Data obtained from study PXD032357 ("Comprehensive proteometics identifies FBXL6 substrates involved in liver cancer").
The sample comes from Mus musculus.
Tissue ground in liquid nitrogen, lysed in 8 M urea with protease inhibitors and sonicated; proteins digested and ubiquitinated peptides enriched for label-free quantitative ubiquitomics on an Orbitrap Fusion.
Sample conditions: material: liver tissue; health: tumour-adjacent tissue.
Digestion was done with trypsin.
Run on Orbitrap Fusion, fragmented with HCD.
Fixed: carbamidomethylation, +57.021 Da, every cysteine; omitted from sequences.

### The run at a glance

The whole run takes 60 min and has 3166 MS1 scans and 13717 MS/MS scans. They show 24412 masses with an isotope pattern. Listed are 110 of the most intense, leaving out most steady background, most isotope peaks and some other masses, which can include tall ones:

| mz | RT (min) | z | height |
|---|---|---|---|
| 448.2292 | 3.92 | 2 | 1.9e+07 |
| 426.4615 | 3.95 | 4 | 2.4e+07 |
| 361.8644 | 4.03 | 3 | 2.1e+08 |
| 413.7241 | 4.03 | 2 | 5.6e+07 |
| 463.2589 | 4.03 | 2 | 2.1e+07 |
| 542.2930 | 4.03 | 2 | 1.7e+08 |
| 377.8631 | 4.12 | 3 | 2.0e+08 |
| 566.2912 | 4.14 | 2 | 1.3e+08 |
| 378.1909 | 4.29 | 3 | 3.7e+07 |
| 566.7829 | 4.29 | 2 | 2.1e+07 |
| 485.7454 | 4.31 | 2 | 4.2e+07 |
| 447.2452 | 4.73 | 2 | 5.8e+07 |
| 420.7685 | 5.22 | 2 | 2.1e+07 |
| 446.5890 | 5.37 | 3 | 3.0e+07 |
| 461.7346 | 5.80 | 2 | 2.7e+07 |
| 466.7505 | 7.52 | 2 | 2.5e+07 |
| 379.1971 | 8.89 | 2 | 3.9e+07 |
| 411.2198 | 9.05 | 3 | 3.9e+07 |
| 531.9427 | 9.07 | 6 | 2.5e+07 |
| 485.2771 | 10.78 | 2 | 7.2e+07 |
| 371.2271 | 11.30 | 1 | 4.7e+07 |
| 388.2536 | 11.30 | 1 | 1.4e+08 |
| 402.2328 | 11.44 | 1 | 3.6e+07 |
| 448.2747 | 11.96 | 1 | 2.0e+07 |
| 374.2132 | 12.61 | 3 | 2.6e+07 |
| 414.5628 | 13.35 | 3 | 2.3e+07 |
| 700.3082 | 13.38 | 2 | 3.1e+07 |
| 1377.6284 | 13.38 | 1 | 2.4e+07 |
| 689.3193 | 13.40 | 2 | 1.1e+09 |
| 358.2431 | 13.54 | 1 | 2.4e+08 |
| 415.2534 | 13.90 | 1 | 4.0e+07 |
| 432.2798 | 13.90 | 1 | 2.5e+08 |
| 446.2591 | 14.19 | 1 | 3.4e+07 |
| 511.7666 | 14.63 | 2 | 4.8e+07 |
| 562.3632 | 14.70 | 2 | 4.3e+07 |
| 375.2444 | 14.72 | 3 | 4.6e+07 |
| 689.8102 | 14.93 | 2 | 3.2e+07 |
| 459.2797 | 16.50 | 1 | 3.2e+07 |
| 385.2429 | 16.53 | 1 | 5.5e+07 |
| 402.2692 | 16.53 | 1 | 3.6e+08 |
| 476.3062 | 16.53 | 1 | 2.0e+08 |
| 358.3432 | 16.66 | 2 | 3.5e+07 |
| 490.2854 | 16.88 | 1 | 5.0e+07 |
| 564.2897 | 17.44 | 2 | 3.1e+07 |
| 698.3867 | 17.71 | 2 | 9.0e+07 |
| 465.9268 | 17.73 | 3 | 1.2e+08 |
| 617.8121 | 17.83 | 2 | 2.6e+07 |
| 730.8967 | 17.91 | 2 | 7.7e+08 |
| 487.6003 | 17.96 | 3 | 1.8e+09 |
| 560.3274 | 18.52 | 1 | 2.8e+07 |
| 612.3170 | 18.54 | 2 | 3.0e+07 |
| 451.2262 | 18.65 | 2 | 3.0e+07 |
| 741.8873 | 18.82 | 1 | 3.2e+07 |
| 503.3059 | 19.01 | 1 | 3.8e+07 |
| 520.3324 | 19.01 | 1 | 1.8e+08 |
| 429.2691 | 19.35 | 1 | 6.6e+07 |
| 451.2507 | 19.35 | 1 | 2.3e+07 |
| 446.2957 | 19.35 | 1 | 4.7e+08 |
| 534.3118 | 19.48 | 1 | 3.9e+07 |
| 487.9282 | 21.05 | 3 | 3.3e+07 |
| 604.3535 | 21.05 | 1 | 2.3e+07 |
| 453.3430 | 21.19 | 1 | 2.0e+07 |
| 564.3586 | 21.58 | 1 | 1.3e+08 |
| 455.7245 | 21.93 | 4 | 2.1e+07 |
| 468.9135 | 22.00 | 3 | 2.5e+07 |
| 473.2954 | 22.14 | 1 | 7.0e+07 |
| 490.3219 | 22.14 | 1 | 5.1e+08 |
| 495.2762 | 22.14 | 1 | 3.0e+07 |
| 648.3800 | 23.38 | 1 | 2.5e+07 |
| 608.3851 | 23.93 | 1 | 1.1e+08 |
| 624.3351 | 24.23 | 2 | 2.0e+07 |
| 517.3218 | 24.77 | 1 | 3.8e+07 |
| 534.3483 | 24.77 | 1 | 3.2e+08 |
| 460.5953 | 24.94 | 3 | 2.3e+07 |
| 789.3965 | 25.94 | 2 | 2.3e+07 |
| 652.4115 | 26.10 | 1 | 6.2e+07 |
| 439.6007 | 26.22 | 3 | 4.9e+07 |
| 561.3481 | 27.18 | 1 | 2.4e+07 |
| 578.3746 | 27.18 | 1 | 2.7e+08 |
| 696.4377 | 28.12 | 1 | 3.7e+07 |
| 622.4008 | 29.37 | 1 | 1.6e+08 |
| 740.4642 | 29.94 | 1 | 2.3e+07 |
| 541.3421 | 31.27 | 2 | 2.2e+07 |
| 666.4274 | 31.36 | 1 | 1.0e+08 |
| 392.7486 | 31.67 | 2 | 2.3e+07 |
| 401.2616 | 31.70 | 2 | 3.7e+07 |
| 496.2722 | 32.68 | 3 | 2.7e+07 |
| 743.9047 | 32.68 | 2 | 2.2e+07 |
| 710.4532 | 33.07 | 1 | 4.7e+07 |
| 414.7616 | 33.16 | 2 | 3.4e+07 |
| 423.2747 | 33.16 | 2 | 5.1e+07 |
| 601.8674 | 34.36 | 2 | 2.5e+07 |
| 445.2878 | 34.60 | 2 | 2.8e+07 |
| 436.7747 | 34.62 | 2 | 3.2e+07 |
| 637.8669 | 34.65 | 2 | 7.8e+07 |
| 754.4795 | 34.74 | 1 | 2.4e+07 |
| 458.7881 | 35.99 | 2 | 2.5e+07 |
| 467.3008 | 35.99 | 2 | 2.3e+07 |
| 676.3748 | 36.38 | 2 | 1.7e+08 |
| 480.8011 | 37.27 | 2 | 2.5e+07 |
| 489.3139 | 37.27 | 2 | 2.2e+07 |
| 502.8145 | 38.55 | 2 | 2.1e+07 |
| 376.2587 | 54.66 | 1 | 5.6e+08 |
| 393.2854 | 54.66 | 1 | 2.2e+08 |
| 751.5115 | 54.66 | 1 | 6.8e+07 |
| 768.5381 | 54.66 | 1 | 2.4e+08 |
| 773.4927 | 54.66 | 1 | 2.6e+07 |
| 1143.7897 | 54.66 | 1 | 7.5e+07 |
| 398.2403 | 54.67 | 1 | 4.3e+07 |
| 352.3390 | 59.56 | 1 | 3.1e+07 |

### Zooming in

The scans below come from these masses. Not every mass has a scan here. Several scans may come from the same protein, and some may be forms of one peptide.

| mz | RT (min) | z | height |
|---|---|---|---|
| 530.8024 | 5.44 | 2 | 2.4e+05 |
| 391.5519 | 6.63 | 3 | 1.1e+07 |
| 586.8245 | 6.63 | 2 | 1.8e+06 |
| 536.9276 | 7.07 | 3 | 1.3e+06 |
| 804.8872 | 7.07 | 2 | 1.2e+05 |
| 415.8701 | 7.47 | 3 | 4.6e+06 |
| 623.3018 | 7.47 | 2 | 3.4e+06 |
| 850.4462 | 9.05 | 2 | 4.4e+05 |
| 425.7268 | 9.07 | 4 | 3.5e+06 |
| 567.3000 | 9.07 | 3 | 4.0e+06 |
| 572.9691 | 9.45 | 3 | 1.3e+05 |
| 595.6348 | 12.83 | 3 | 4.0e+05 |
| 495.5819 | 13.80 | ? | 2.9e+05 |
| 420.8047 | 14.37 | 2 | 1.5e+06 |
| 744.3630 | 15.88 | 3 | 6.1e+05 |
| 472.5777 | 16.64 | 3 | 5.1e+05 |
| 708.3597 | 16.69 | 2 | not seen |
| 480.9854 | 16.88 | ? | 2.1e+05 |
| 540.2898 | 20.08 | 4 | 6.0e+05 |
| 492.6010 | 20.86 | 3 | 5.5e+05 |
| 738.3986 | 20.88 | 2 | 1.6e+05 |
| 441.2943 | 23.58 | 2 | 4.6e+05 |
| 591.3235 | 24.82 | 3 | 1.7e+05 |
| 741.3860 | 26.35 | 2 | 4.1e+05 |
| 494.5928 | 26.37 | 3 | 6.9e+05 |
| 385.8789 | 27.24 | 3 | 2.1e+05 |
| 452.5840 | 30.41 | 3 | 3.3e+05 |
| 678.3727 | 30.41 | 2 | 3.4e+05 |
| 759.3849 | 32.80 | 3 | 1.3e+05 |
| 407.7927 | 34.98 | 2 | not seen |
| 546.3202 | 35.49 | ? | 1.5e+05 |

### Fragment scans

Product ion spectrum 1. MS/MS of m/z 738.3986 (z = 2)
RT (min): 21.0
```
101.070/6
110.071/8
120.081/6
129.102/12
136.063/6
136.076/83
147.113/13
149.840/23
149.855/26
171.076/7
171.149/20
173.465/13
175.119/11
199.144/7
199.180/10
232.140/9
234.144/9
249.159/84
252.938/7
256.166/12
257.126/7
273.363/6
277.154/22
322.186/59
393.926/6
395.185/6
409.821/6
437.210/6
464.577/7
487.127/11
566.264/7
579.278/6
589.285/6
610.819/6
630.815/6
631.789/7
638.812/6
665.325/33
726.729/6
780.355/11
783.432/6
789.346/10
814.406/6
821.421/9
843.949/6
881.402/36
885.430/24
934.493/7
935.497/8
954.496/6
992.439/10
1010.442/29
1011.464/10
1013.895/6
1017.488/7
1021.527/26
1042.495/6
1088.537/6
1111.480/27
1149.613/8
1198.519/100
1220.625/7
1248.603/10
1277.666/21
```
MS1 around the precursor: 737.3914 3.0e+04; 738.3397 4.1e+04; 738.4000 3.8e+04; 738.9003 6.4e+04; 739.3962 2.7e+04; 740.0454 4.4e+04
Top candidate: VVGAQSLK(+114.04)DMVSK - 99%
From: 6-phosphogluconate dehydrogenase, decarboxylating (Pgd, Q9DCD0)
Peak assignments:
ion	m/z
Imm-Q	101.070
y1-H2O	129.102
y1	147.113
a2	171.149
b2	199.144
y2	234.144
b3	256.166
y5	579.278
y10 2+	610.819
y11-NH3 2+	630.815
y6	821.421
y7	934.493
y7 M+1	935.497
y8	1021.527
y9	1149.613
y10	1220.625
y11	1277.666

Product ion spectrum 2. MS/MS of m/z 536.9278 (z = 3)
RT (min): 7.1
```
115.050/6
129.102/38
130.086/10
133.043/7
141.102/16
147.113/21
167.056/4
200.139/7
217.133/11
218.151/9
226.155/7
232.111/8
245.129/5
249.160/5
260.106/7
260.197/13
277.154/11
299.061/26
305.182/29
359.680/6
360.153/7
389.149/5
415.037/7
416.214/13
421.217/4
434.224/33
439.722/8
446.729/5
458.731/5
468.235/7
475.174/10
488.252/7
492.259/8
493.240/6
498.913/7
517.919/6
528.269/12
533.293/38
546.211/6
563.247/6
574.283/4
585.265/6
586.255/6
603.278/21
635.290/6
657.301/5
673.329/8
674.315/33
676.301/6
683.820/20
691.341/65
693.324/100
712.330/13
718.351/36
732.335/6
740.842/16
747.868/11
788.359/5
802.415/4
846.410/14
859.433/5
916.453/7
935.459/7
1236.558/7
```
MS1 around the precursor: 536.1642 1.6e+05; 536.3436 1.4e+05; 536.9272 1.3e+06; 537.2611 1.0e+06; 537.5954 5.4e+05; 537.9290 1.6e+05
Top candidate: KPFDDAK(+114.04)CVESAK - 99%
From: Glutathione S-transferase A3 (Gsta3, P30115)
Peak assignments:
ion	m/z
y1-H2O	129.102
y1-NH3	130.086
Imm-C(cam)	133.043
y1	147.113
y2-H2O	200.139
internal-PF-CO	217.133
y2	218.151
b2	226.155
internal-CV-CO	232.111
internal-PF	245.129
internal-CV	260.106
y3	305.182
internal-PFD	360.153
internal-CVE	389.149
y4-H2O	416.214
y4	434.224
b7 2+	458.731
y7 2+	468.235
b4	488.252
y5	533.293
b5-H2O	585.265
b5-NH3	586.255
b5	603.278
b6	674.315
y6-NH3	676.301
y6	693.324
y12-NH3 2+	732.335
y12 2+	740.842
internal-PFDDAK(+114.04)	788.359
b7	916.453
y7	935.459
y10	1236.558

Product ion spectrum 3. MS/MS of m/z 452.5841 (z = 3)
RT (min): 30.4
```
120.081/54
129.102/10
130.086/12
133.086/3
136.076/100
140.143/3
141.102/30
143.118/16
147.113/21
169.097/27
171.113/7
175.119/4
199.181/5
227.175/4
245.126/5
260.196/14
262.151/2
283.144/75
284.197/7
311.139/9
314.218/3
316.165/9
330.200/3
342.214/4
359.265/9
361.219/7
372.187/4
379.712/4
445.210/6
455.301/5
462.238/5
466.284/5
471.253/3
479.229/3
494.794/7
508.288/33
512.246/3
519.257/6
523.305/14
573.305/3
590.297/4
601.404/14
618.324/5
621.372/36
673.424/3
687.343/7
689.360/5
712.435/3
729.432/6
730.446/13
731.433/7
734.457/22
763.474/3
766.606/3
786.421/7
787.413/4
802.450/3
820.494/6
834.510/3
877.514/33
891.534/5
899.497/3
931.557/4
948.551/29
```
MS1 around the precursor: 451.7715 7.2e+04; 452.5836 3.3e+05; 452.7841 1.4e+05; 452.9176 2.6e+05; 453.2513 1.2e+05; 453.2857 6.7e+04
Top candidate: YFPAFEK(+114.04)VLK - 99%
From: Glutathione S-transferase A3 (Gsta3, P30115)
Peak assignments:
ion	m/z
Imm-F	120.081
y1-H2O	129.102
y1-NH3	130.086
Imm-Y	136.076
internal-PA-CO	141.102
y1	147.113
internal-PA	169.097
y2	260.196
a2	283.144
b2	311.139
internal-K(+114.04)V-CO	314.218
internal-FPA	316.165
internal-K(+114.04)V	342.214
y3	359.265
internal-EK(+114.04)	372.187
internal-PAFE	445.210
internal-K(+114.04)VL	455.301
internal-EK(+114.04)V	471.253
b4	479.229
internal-FEK(+114.04)	519.257
y8 2+	523.305
internal-AFEK(+114.04)	590.297
y4	601.404
internal-FEK(+114.04)V	618.324
internal-PAFEK(+114.04)	687.343
y5-H2O	712.435
y5	730.446
y6	877.514
y7	948.551

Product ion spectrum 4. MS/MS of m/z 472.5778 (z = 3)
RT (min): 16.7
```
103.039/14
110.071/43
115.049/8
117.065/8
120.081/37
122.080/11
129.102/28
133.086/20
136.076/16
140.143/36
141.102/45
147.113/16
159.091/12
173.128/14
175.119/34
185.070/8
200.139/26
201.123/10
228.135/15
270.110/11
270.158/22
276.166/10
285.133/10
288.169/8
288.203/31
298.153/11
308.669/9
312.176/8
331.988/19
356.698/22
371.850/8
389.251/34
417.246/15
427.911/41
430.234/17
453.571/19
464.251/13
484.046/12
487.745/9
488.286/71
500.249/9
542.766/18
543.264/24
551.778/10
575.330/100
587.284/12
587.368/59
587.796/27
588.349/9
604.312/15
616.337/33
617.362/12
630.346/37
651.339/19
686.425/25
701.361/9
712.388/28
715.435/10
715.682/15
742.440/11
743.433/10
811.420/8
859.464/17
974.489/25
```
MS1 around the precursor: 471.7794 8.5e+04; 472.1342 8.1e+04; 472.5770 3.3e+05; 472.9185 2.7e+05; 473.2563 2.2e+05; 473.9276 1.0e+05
Top candidate: K(+114.04)AQDFHWLTR - 99%
From: 2-hydroxyacyl-CoA lyase 1 (Hacl1, Q9QXE0)
Peak assignments:
ion	m/z
Imm-H	110.071
Imm-F	120.081
Imm-W	159.091
y1	175.119
y2	276.166
y4 2+	288.169
y5 2+	356.698
y3	389.251
y6 2+	430.234
y7 2+	487.745
y8-H2O 2+	542.766
y8-NH3 2+	543.264
y8 2+	551.778
y4	575.330
y9 2+	587.284
y5	712.388
y6	859.464
y7	974.489

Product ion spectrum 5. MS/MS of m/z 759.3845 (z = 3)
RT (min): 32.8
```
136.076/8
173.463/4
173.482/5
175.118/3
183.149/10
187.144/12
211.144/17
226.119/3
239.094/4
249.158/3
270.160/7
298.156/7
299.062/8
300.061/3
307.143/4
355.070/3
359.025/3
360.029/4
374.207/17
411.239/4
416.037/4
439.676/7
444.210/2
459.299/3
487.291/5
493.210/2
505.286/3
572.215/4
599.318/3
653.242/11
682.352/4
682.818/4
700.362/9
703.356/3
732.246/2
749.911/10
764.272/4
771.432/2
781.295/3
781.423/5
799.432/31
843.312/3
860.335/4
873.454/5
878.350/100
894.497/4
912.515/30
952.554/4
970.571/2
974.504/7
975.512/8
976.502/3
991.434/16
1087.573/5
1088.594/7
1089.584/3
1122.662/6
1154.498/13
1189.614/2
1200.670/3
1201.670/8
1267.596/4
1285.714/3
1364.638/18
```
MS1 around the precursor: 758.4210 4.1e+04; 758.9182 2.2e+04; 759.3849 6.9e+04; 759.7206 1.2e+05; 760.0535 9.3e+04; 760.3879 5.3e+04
Top candidate: LK(+114.04)AGDTVIPLYIPQCGECK - 99%
From: Alcohol dehydrogenase class-3 (Adh5, P28474)
Peak assignments:
ion	m/z
Imm-Y	136.076
internal-IP-CO	183.149
internal-IP	211.144
internal-PQ	226.119
y2	307.143
internal-PLY	374.207
y7 2+	439.676
internal-IPLY	487.291
y4	493.210
b9 2+	505.286
internal-PQCGE	572.215
b5	599.318
y5	653.242
b6-H2O	682.352
y11 2+	682.818
b6	700.362
internal-PQCGEC	732.246
y6-NH3	764.272
a7	771.432
y6	781.295
b7-H2O	781.423
b7	799.432
y7-H2O	860.335
y7	878.350
b8-H2O	894.497
b8	912.515
b17-H2O 2+	976.502
y8	991.434
b10	1122.662
y9	1154.498
y10	1267.596
b11	1285.714
y11	1364.638

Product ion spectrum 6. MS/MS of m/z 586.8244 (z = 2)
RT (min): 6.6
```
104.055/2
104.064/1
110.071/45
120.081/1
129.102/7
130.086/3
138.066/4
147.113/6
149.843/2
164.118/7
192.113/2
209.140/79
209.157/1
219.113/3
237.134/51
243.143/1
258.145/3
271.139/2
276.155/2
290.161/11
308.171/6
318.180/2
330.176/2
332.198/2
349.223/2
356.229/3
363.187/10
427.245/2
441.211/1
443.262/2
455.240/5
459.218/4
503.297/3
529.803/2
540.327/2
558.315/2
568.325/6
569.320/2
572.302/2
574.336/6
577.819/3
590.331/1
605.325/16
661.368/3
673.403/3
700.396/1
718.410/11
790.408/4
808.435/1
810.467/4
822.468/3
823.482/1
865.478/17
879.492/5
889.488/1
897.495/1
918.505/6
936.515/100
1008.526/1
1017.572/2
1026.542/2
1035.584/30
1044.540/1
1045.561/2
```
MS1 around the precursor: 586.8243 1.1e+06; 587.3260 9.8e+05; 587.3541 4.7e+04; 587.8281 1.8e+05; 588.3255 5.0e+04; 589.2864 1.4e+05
Top candidate: HVAFLK(+114.04)SEK - 99%
From: N-acyl-aromatic-L-amino acid amidohydrolase (carboxylate-forming) (Acy3, Q91XE4)
Peak assignments:
ion	m/z
Imm-H	110.071
Imm-F	120.081
y1-H2O	129.102
y1-NH3	130.086
y1	147.113
a2	209.140
internal-AF	219.113
b2	237.134
y2-H2O	258.145
y2	276.155
b3-H2O	290.161
b3	308.171
internal-VAF	318.180
internal-K(+114.04)S	330.176
internal-AFL	332.198
internal-LK(+114.04)	356.229
y3	363.187
a4	427.245
internal-K(+114.04)SE-H2O	441.211
internal-LK(+114.04)S	443.262
b4	455.240
internal-K(+114.04)SE	459.218
internal-FLK(+114.04)	503.297
a5	540.327
b5	568.325
internal-LK(+114.04)SE	572.302
internal-AFLK(+114.04)	574.336
prec-H2O 2+	577.819
internal-FLK(+114.04)S	590.331
y4	605.325
y5-H2O	700.396
y5	718.410
b6	810.467
y6	865.478
b7-H2O	879.492
b7	897.495
y7-H2O	918.505
y7	936.515
b8-H2O	1008.526
y8-H2O	1017.572
b8	1026.542
y8	1035.584

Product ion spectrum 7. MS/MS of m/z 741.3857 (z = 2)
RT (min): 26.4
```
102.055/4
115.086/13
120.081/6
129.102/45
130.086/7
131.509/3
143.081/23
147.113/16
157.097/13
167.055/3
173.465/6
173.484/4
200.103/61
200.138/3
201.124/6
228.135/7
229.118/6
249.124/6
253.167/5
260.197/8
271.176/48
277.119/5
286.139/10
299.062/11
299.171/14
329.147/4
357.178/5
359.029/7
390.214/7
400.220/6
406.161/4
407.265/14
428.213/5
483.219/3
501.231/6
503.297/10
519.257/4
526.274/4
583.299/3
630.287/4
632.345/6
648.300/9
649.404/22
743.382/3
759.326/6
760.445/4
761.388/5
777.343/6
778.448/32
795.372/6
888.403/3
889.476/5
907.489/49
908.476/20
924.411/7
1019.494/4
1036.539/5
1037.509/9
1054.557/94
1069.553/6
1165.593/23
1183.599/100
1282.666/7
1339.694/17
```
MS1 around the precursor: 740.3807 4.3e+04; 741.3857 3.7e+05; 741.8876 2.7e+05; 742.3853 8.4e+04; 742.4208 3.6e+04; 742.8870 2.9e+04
Top candidate: AAGVEFEEK(+114.04)FLK - 99%
From: Glutathione S-transferase A3 (Gsta3, P30115)
Peak assignments:
ion	m/z
Imm-E	102.055
a2	115.086
Imm-F	120.081
y1-H2O	129.102
y1-NH3	130.086
b2	143.081
y1	147.113
internal-GV	157.097
b3	200.103
internal-VE-CO	201.124
internal-AGV	228.135
internal-VE	229.118
internal-EF-CO	249.124
y2	260.197
a4	271.176
internal-EF	277.119
internal-GVE	286.139
b4	299.171
internal-AGVE	357.178
internal-K(+114.04)F	390.214
a5	400.220
internal-EFE	406.161
y3	407.265
b5	428.213
internal-EEK(+114.04)-H2O	483.219
internal-EEK(+114.04)	501.231
internal-K(+114.04)FL	503.297
internal-EK(+114.04)F	519.257
y8-H2O 2+	583.299
internal-FEEK(+114.04)	648.300
y4	649.404
y5	778.448
y6-H2O	889.476
y6	907.489
y7-H2O	1036.539
y7	1054.557
y8-H2O	1165.593
y8	1183.599
y9	1282.666
y10	1339.694

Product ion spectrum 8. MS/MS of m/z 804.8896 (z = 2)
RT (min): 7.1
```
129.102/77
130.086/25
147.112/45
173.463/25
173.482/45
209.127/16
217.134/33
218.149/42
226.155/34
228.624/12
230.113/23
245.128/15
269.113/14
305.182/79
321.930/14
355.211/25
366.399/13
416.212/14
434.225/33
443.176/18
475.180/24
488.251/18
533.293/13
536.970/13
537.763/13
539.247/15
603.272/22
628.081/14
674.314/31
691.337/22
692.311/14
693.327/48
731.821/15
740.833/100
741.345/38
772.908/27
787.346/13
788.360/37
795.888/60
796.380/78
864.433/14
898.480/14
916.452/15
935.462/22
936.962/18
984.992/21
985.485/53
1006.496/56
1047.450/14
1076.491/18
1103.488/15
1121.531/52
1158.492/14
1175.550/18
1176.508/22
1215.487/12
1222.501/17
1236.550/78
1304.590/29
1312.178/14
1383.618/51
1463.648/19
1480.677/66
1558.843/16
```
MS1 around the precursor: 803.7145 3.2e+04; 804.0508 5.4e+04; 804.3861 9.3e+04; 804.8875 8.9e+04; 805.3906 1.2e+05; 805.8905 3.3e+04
The same neutral mass as scan 2, in a different charge state and at about the same time. Recurring here: that scan's y2, y3, y4, y5, y6, y7, y10 and y12 2+.
Top candidate: KPFDDAK(+114.04)CVESAK - 99%
From: Glutathione S-transferase A3 (Gsta3, P30115)
Peak assignments:
ion	m/z
y1-H2O	129.102
y1-NH3	130.086
y1	147.112
b2-NH3	209.127
internal-PF-CO	217.134
y2	218.149
b2	226.155
internal-PF	245.128
y3	305.182
b3-H2O	355.211
y4-H2O	416.212
y4	434.225
internal-PFDD	475.180
b4	488.251
y5	533.293
b5	603.272
b6	674.314
y11 2+	692.311
y6	693.327
y12 2+	740.833
internal-PFDDAK(+114.04)	788.360
prec-H2O 2+	795.888
prec-NH3 2+	796.380
b7	916.452
y7	935.462
y8	1006.496
b8	1076.491
y9	1121.531
b9	1175.550
y10	1236.550
b10	1304.590
y11	1383.618
y12-NH3	1463.648
y12	1480.677

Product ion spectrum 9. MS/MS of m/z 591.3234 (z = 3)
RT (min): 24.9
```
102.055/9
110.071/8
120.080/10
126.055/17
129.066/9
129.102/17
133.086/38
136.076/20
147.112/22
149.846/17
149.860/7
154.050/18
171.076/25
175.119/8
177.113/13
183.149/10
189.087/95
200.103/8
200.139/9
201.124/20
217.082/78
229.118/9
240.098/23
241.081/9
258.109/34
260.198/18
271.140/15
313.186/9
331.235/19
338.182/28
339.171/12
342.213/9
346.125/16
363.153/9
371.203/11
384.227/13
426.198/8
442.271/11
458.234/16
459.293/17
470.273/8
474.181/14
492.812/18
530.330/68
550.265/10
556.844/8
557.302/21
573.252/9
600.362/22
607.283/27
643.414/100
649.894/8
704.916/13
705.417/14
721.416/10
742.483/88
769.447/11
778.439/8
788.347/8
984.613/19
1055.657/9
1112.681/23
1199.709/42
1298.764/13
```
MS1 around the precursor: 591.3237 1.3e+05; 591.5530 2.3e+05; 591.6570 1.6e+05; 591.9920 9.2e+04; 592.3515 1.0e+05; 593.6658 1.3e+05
Top candidate: SEEQVSGAK(+114.04)VIAQALK - 99%
From: 2-hydroxyacyl-CoA lyase 1 (Hacl1, Q9QXE0)
Peak assignments:
ion	m/z
Imm-E	102.055
internal-GA	129.066
y1-H2O	129.102
y1	147.112
a2	189.087
internal-AQ	200.103
b2	217.082
internal-EQ-H2O	240.098
internal-EQ	258.109
y2	260.198
internal-AQA	271.140
internal-IAQ	313.186
y3	331.235
internal-K(+114.04)V	342.213
b3	346.125
internal-GAK(+114.04)	371.203
internal-IAQA	384.227
y4-NH3	442.271
internal-SGAK(+114.04)	458.234
y4	459.293
internal-GAK(+114.04)V	470.273
b4	474.181
y8 2+	492.812
y5	530.330
y10 2+	556.844
b5	573.252
y11 2+	600.362
y6	643.414
y12 2+	649.894
y13-H2O 2+	704.916
y13-NH3 2+	705.417
y7	742.483
y14-H2O 2+	769.447
y14 2+	778.439
b8	788.347
y8	984.613
y9	1055.657
y10	1112.681
y11	1199.709
y12	1298.764

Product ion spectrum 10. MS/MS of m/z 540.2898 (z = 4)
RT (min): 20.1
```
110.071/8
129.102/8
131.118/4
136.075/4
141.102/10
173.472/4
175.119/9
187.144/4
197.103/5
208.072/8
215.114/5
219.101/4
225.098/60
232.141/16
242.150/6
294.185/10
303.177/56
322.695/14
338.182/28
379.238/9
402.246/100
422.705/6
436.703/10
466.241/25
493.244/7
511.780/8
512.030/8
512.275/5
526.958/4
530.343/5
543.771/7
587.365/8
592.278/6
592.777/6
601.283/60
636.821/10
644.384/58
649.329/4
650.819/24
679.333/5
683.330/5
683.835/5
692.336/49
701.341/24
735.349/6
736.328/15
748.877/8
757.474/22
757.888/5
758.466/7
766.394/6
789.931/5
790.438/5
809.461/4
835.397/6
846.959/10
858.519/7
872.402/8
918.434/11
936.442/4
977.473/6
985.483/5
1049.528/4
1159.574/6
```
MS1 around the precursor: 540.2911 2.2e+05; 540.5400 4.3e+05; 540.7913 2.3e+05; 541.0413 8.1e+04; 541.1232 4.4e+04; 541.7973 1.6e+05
Top candidate: SHLQPGDHLTDVTLK(+114.04)VAGR - 99%
From: Lysine--tRNA ligase (Kars1, Q99MN1)
Peak assignments:
ion	m/z
Imm-H	110.071
y1	175.119
a2	197.103
y2-NH3	215.114
b2	225.098
y2	232.141
internal-LQ	242.150
y3	303.177
y5 2+	322.695
b3	338.182
y6 2+	379.238
y4	402.246
b8 2+	436.703
b4	466.241
b9 2+	493.244
b10 2+	543.771
b11-H2O 2+	592.278
b11-NH3 2+	592.777
b11 2+	601.283
y5	644.384
b12 2+	650.819
b13-H2O 2+	692.336
b13 2+	701.341
b7	735.349
b14-H2O 2+	748.877
y6	757.474
b14 2+	757.888
y15 2+	846.959
y7	858.519
b8	872.402
b9	985.483

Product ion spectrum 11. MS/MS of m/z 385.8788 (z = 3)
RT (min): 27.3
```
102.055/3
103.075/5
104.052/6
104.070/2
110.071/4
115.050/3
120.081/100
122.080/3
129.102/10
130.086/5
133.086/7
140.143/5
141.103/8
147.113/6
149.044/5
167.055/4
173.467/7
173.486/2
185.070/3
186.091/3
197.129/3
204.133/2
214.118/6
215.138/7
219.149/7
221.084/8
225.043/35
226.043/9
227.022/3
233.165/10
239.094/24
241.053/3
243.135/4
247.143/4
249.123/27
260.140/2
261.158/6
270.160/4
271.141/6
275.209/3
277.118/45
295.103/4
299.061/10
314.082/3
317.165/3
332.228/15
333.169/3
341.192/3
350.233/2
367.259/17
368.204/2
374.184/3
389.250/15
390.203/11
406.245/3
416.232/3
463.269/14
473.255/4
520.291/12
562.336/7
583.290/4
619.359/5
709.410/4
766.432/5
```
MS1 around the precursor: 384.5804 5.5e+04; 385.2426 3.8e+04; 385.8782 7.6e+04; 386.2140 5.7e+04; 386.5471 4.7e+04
Top candidate: FELFVMK(+114.04)K - 99%
From: Lysine--tRNA ligase (Kars1, Q99MN1)
Peak assignments:
ion	m/z
Imm-E	102.055
Imm-M	104.052
Imm-F	120.081
y1-H2O	129.102
y1-NH3	130.086
y1	147.113
internal-EL-CO	215.138
internal-FV-CO	219.149
internal-LF-CO	233.165
internal-EL	243.135
internal-FV	247.143
a2	249.123
internal-LF	261.158
b2	277.118
internal-MK(+114.04)	374.184
y2	389.250
b3	390.203
internal-VMK(+114.04)	473.255
y3	520.291
y4	619.359
y5	766.432

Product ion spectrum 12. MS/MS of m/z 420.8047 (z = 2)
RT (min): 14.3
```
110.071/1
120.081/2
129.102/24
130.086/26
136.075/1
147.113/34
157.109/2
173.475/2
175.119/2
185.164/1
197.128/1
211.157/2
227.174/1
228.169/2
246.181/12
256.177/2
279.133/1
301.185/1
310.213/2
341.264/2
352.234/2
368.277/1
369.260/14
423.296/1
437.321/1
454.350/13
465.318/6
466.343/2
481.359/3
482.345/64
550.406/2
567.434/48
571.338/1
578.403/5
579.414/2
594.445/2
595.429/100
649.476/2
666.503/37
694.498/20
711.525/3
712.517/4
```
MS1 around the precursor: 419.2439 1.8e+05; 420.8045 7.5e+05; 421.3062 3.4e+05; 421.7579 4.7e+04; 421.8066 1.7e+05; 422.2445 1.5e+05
Top candidate: RVILLVK - 99%
From: 6-phosphogluconate dehydrogenase, decarboxylating (Pgd, Q9DCD0)
Peak assignments:
ion	m/z
y1-H2O	129.102
y1-NH3	130.086
y1	147.113
internal-IL	227.174
y2-H2O	228.169
y2	246.181
b2	256.177
a3	341.264
b3-NH3	352.234
b3	369.260
a4	454.350
b4-NH3	465.318
b4	482.345
a5	567.434
b5-NH3	578.403
b5	595.429
a6	666.503
b6	694.498

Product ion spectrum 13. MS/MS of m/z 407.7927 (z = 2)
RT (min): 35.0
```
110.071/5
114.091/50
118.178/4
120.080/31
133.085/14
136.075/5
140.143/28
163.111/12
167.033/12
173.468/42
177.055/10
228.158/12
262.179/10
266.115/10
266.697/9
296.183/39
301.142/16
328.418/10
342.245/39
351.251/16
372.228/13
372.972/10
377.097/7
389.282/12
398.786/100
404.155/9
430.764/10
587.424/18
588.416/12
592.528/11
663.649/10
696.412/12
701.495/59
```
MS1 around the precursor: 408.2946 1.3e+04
Top candidate: unassigned

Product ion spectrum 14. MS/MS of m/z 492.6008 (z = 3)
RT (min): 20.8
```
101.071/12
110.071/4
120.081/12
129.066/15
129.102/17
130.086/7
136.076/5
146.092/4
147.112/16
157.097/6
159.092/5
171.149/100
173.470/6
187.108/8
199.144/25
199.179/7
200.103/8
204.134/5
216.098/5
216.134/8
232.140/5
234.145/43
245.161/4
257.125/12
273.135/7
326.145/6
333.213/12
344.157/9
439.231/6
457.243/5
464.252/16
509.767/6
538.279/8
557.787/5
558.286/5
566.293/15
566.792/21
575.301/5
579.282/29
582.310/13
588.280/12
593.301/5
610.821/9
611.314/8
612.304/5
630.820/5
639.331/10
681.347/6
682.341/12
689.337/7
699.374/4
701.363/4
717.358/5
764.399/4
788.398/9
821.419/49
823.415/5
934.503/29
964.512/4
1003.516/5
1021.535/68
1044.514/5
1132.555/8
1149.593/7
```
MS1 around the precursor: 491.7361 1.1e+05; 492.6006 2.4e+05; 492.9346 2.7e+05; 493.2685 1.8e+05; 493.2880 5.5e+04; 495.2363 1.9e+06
Same neutral mass as scan 1, in a different charge state and at about the same time. Recurring here: scan 1's y1, y2, y5, y6, y7, y8, y9 and y10 2+.
Top candidate: VVGAQSLK(+114.04)DMVSK - 99%
From: 6-phosphogluconate dehydrogenase, decarboxylating (Pgd, Q9DCD0)
Peak assignments:
ion	m/z
Imm-Q	101.071
internal-GA	129.066
y1-H2O	129.102
y1-NH3	130.086
y1	147.112
internal-VG	157.097
a2	171.149
internal-VS	187.108
b2	199.144
internal-AQ	200.103
internal-QS	216.098
y2-H2O	216.134
y2	234.145
internal-GAQ	257.125
y3	333.213
internal-GAQS	344.157
y4	464.252
internal-SLK(+114.04)D	558.286
y9-H2O 2+	566.293
y9-NH3 2+	566.792
y9 2+	575.301
y5	579.282
internal-K(+114.04)DMV	588.280
y10 2+	610.821
y11-NH3 2+	630.820
y11 2+	639.331
y6	821.419
y7	934.503
y8-H2O	1003.516
y8	1021.535
y9	1149.593

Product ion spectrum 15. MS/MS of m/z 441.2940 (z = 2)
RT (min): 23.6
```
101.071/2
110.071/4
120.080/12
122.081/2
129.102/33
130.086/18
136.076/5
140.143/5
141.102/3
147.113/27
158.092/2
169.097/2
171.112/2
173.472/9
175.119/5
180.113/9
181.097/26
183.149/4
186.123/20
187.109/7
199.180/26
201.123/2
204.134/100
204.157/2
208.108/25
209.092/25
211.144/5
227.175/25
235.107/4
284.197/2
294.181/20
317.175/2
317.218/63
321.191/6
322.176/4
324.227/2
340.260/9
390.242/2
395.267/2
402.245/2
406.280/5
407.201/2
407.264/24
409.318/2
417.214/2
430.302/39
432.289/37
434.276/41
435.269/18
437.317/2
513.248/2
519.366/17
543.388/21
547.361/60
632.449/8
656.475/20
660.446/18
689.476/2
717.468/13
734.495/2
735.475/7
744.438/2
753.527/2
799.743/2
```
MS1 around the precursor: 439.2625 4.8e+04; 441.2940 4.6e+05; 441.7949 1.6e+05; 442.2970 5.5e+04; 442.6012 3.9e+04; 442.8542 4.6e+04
Top candidate: QPLLIIGK - 99%
From: 2-hydroxyacyl-CoA lyase 1 (Hacl1, Q9QXE0)
Peak assignments:
ion	m/z
a1	101.071
y1-H2O	129.102
y1-NH3	130.086
y1	147.113
internal-IG	171.112
internal-PL-CO	183.149
y2-H2O	186.123
y2-NH3	187.109
internal-LL-CO	199.180
y2	204.134
b2-H2O	208.108
b2-NH3	209.092
internal-PL	211.144
internal-LL	227.175
internal-IIG	284.197
y3	317.218
b3-H2O	321.191
b3-NH3	322.176
internal-PLL	324.227
internal-LLI	340.260
y4	430.302
prec-H2O 2+	432.289
b4-H2O	434.276
y5	543.388
b5-H2O	547.361
y6	656.475
b6-H2O	660.446
b7-H2O	717.468
b7	735.475
y7	753.527

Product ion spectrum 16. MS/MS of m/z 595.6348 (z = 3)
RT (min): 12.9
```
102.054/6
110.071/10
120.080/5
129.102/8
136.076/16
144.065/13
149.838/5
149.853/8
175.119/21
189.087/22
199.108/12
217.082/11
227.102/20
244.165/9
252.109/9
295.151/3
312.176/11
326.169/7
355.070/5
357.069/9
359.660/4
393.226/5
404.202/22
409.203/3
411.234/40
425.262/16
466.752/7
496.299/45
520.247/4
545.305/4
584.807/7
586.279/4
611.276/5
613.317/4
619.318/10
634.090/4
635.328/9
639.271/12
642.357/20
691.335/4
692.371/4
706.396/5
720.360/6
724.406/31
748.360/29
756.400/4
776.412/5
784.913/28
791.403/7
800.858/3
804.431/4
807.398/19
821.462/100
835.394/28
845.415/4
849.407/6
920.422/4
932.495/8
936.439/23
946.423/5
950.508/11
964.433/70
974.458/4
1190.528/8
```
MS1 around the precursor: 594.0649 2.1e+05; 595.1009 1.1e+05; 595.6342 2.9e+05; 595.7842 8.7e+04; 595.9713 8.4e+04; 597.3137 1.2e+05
Top candidate: EAVEK(+114.04)LDNEPEIQR at M+1 - 30%
From: Peroxisomal acyl-coenzyme A oxidase 2 (Acox2, Q9QXD1), if the peptide is right
Peak assignments:
ion	m/z
a1	102.054
y1	175.119
y4	545.305
y5	642.357

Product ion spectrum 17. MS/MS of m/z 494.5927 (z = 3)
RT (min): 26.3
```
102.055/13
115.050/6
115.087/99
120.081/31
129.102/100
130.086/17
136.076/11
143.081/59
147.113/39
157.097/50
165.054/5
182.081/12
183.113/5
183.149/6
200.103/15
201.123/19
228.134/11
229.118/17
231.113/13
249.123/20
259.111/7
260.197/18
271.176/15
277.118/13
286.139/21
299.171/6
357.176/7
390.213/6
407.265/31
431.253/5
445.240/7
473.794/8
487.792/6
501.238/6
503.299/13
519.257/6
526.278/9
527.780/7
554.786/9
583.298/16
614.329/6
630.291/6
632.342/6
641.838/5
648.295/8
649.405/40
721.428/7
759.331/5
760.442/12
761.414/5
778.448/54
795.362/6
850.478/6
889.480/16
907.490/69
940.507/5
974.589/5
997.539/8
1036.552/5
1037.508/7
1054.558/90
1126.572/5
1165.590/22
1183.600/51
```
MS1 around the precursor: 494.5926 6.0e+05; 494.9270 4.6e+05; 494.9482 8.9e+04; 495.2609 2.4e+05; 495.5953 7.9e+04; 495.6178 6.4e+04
The same neutral mass as scan 7, at another charge and at about the same time. The peaks in common include that scan's y1, y2, y3, y4, y5, y6, y7 and y8.
Top candidate: AAGVEFEEK(+114.04)FLK - 99%
From: Glutathione S-transferase A3 (Gsta3, P30115)
Peak assignments:
ion	m/z
Imm-E	102.055
a2	115.087
Imm-F	120.081
y1-H2O	129.102
y1-NH3	130.086
b2	143.081
y1	147.113
internal-GV	157.097
b3	200.103
internal-VE-CO	201.123
internal-AGV	228.134
internal-VE	229.118
internal-EF-CO	249.123
y2	260.197
a4	271.176
internal-EF	277.118
internal-GVE	286.139
b4	299.171
internal-AGVE	357.176
internal-K(+114.04)F	390.213
y3	407.265
y6-H2O 2+	445.240
internal-K(+114.04)FL	503.299
internal-EK(+114.04)F	519.257
y7 2+	527.780
y8-H2O 2+	583.298
internal-EK(+114.04)FL	632.342
y9 2+	641.838
internal-FEEK(+114.04)	648.295
y4	649.405
y5-H2O	760.442
y5-NH3	761.414
y5	778.448
y6-H2O	889.480
y6	907.490
y7-H2O	1036.552
y7	1054.558
y8-H2O	1165.590
y8	1183.600

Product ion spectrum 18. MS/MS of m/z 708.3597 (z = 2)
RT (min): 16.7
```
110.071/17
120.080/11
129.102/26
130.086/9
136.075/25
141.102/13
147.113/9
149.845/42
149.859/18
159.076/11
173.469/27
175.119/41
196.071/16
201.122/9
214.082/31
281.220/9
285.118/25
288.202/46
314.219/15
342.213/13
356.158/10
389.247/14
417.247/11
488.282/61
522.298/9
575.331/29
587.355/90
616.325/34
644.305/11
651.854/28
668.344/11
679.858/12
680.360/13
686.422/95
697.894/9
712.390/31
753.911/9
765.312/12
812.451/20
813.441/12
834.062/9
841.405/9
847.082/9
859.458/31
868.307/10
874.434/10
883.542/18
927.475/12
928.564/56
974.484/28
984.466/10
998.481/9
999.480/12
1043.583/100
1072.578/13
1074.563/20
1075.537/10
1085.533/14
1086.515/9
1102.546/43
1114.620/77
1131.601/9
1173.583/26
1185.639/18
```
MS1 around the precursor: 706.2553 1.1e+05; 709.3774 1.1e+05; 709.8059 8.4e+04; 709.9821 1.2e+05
Same neutral mass as scan 4, at another charge and at about the same time. Shared peaks include scan 4's y1, y3, y4, y5, y6 and y7.
Top candidate: K(+114.04)AQDFHWLTR - 99%
From: 2-hydroxyacyl-CoA lyase 1 (Hacl1, Q9QXE0)
Peak assignments:
ion	m/z
Imm-H	110.071
Imm-F	120.080
y1	175.119
y3	389.247
y4	575.331
y5	712.390
y6	859.458
y7	974.484
y8	1102.546
y9	1173.583

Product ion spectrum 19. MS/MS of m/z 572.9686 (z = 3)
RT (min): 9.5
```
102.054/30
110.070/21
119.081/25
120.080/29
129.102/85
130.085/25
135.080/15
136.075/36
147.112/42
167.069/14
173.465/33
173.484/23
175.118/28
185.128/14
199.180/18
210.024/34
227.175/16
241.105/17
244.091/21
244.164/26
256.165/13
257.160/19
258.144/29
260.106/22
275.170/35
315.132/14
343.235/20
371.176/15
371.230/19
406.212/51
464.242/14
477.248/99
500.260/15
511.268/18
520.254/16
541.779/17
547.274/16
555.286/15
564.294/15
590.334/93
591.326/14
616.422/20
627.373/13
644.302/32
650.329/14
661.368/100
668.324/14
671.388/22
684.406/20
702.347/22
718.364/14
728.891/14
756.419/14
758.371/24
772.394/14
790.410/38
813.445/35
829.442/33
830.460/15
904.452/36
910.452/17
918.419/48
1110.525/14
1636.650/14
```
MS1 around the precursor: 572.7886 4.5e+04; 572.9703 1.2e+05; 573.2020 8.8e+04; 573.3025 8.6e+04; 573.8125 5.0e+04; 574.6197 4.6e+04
Top candidate: KLEK(+114.04)AENEALAMQK - 85%; K(+114.04)LEKAENEALAMQK - 10%
From: B-cell receptor-associated protein 31 (Bcap31, Q61335)
Peak assignments (first sequence):
ion	m/z
Imm-E	102.054
y1-H2O	129.102
y1-NH3	130.085
y1	147.112
internal-AL	185.128
internal-EN	244.091
internal-ALA	256.165
y2-H2O	257.160
y2-NH3	258.144
internal-MQ	260.106
y2	275.170
internal-AEN	315.132
a3	343.235
b3	371.230
y3	406.212
b7 2+	464.242
y4	477.248
b8-NH3 2+	520.254
b9-H2O 2+	555.286
b9 2+	564.294
y5	590.334
y6	661.368
b5	684.406
y7-H2O	772.394
y7	790.410
b6	813.445
y8	904.452
b7-NH3	910.452
b9-NH3	1110.525

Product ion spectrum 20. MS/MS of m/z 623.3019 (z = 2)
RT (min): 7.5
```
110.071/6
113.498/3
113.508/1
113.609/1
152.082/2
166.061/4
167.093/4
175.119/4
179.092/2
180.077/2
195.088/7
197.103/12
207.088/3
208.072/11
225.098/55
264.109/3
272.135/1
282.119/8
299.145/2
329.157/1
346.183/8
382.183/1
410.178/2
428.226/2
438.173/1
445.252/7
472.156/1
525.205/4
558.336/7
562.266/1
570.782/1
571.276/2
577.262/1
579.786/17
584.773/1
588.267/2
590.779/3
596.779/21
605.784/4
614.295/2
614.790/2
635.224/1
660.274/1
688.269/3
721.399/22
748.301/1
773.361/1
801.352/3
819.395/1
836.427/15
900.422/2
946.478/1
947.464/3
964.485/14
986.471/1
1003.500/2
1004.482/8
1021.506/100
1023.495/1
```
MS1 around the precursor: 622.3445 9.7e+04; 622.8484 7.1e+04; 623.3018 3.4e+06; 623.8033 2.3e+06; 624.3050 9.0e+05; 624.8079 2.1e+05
Top candidate: SHGQDYLVGNR - 99%
From: Glutathione S-transferase A3 (Gsta3, P30115) (or a close relative)
Peak assignments:
ion	m/z
Imm-H	110.071
internal-HG-CO	167.093
y1	175.119
internal-HG	195.088
a2	197.103
b2-H2O	207.088
b2	225.098
b3-H2O	264.109
y2-NH3	272.135
b3	282.119
y3-NH3	329.157
y3	346.183
a4	382.183
b4	410.178
y4-NH3	428.226
internal-HGQD	438.173
y4	445.252
b5	525.205
y5	558.336
y10-H2O 2+	570.782
y10-NH3 2+	571.276
y10 2+	579.786
prec-H2O 2+	614.295
prec-NH3 2+	614.790
a6	660.274
b6	688.269
y6	721.399
a7	773.361
b7	801.352
y7-NH3	819.395
y7	836.427
b8	900.422
y8-H2O	946.478
y8-NH3	947.464
y8	964.485
y9-H2O	1003.500
y9-NH3	1004.482
y9	1021.506

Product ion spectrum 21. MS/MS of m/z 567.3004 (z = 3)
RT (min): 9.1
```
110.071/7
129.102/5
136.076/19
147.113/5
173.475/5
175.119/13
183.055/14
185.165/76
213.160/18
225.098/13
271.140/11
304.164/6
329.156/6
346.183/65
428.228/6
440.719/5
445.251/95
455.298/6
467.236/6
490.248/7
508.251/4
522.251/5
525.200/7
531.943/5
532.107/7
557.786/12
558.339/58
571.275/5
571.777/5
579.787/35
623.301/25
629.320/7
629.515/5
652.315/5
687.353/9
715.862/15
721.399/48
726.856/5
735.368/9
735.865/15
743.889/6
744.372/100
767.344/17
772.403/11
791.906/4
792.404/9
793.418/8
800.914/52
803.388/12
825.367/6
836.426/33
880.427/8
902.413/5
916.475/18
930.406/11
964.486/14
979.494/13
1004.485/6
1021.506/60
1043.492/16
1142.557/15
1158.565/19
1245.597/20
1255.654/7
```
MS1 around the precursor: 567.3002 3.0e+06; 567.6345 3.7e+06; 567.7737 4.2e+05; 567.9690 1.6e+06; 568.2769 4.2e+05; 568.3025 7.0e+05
Compared with scan 20, the neutral mass is about 454.29 Da heavier. Shared peaks include scan 20's y3, y4, y5, y6, y7, y8, y9 and y10 2+. Moved by the same mass: that scan's b5 to 979.494 (b8 here), b6 to 1142.557 (b9 here), b7 to 1255.654 (b10 here).
Top candidate: VLK(+114.04)SHGQDYLVGNR - 99%
From: Glutathione S-transferase A3 (Gsta3, P30115) (or a close relative)
Peak assignments:
ion	m/z
Imm-H	110.071
Imm-Y	136.076
y1	175.119
a2	185.165
b2	213.160
internal-SH	225.098
internal-VGN	271.140
y3-NH3	329.156
y3	346.183
y4-NH3	428.228
y4	445.251
b3	455.298
internal-K(+114.04)SH	467.236
b8 2+	490.248
y5	558.339
y10-NH3 2+	571.275
b9 2+	571.777
y10 2+	579.787
y11 2+	623.301
y6	721.399
y12-H2O 2+	735.368
y12-NH3 2+	735.865
y12 2+	744.372
y13-H2O 2+	791.906
y13-NH3 2+	792.404
y13 2+	800.914
y7	836.426
y8	964.486
b8	979.494
y9-NH3	1004.485
y9	1021.506
b9	1142.557
y10	1158.565
y11	1245.597
b10	1255.654

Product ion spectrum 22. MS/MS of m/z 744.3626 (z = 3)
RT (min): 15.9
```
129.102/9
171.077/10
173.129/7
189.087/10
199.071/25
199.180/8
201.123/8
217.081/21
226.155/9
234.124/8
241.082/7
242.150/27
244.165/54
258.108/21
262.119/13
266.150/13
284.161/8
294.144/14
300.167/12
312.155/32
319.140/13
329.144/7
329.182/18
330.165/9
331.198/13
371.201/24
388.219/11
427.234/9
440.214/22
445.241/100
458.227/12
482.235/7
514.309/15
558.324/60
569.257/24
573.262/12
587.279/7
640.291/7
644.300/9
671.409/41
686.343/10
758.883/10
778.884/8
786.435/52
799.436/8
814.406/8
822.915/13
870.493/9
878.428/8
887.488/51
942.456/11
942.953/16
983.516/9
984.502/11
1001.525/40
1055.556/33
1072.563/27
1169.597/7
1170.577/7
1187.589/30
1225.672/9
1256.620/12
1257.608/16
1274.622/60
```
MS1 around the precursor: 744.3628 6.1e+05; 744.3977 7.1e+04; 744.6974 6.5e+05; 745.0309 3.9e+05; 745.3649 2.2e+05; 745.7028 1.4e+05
Top candidate: ESLQEAGK(+114.04)SDANTDLIGGSPK - 99%
From: Monocarboxylate transporter 1 (Slc16a1, P53986)
Peak assignments:
ion	m/z
y1-H2O	129.102
internal-SL-CO	173.129
a2	189.087
b2-H2O	199.071
internal-SL	201.123
b2	217.081
y2-H2O	226.155
internal-LQ	242.150
y2	244.165
internal-QE	258.108
internal-GK(+114.04)	300.167
b3-H2O	312.155
internal-QEA	329.144
internal-SLQ	329.182
b3	330.165
y3	331.198
internal-AGK(+114.04)	371.201
y4	388.219
y5-H2O	427.234
b4-H2O	440.214
y5	445.241
b4	458.227
y6	558.324
b5-H2O	569.257
b6-H2O	640.291
y7	671.409
y14 2+	758.883
y15-NH3 2+	778.884
y8	786.435
y16-NH3 2+	814.406
y16 2+	822.915
y17-H2O 2+	878.428
y9	887.488
y18-H2O 2+	942.456
y18-NH3 2+	942.953
y10-H2O	983.516
y10-NH3	984.502
y10	1001.525
y11	1072.563
y12	1187.589
y13-H2O	1256.620
y13	1274.622

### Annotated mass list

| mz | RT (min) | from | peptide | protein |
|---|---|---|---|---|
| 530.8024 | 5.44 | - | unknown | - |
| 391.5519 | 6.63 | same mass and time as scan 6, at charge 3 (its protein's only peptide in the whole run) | HVAFLK(+114.04)SEK | Acy3 (rests on one peptide) |
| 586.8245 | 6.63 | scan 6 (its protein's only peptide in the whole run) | HVAFLK(+114.04)SEK | Acy3 (rests on one peptide) |
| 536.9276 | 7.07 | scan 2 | KPFDDAK(+114.04)CVESAK | Gsta3 |
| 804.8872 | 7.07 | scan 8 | KPFDDAK(+114.04)CVESAK | Gsta3 |
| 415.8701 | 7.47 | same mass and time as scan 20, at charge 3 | SHGQDYLVGNR | Gsta3 (or a close relative) |
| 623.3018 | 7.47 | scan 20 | SHGQDYLVGNR | Gsta3 (or a close relative) |
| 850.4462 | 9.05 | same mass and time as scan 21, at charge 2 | VLK(+114.04)SHGQDYLVGNR | Gsta3 (or a close relative) |
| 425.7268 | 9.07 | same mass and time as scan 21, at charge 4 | VLK(+114.04)SHGQDYLVGNR | Gsta3 (or a close relative) |
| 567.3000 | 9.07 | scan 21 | VLK(+114.04)SHGQDYLVGNR | Gsta3 (or a close relative) |
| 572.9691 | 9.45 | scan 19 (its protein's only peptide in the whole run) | KLEK(+114.04)AENEALAMQK (site uncertain) | Bcap31 (rests on one peptide) |
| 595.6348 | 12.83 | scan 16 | EAVEK(+114.04)LDNEPEIQR at M+1 (only a guess) | Acox2, if the peptide is right |
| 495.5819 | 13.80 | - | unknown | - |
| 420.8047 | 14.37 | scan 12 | RVILLVK | Pgd |
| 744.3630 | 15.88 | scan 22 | ESLQEAGK(+114.04)SDANTDLIGGSPK | Slc16a1 |
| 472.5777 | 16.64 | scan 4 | K(+114.04)AQDFHWLTR | Hacl1 |
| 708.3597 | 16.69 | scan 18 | K(+114.04)AQDFHWLTR | Hacl1 |
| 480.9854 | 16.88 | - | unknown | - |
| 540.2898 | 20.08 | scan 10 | SHLQPGDHLTDVTLK(+114.04)VAGR | Kars1 |
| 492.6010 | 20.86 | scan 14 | VVGAQSLK(+114.04)DMVSK | Pgd |
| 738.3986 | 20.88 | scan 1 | VVGAQSLK(+114.04)DMVSK | Pgd |
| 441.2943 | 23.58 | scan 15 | QPLLIIGK | Hacl1 |
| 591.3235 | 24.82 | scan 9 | SEEQVSGAK(+114.04)VIAQALK | Hacl1 |
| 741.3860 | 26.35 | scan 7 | AAGVEFEEK(+114.04)FLK | Gsta3 |
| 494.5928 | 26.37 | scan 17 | AAGVEFEEK(+114.04)FLK | Gsta3 |
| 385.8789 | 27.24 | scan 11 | FELFVMK(+114.04)K | Kars1 |
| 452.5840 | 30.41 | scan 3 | YFPAFEK(+114.04)VLK | Gsta3 |
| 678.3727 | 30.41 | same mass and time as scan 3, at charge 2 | YFPAFEK(+114.04)VLK | Gsta3 |
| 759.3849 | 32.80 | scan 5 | LK(+114.04)AGDTVIPLYIPQCGECK | Adh5 |
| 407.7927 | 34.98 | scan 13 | unknown | - |
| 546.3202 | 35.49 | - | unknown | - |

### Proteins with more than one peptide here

- Scans 1, 12 and 14: 2 peptides of 6-phosphogluconate dehydrogenase, decarboxylating (Pgd, Q9DCD0). These scans cover residues 52-64 and 70-76 of its 483 residues.
- Scans 2, 3, 7, 8, 17, 20 and 21: 5 peptides of Glutathione S-transferase A3 (Gsta3, P30115). These scans cover residues 25-36, 132-152 and 205-217 of its 221 residues. 2 of the peptides could also come from a close relative.
- Scans 4, 9, 15 and 18: 3 peptides of 2-hydroxyacyl-CoA lyase 1 (Hacl1, Q9QXE0). These scans cover residues 13-28, 218-225 and 569-578 of its 581 residues.
- Scans 10 and 11: 2 peptides of Lysine--tRNA ligase (Kars1, Q99MN1). These scans cover residues 111-129 and 484-491 of its 595 residues.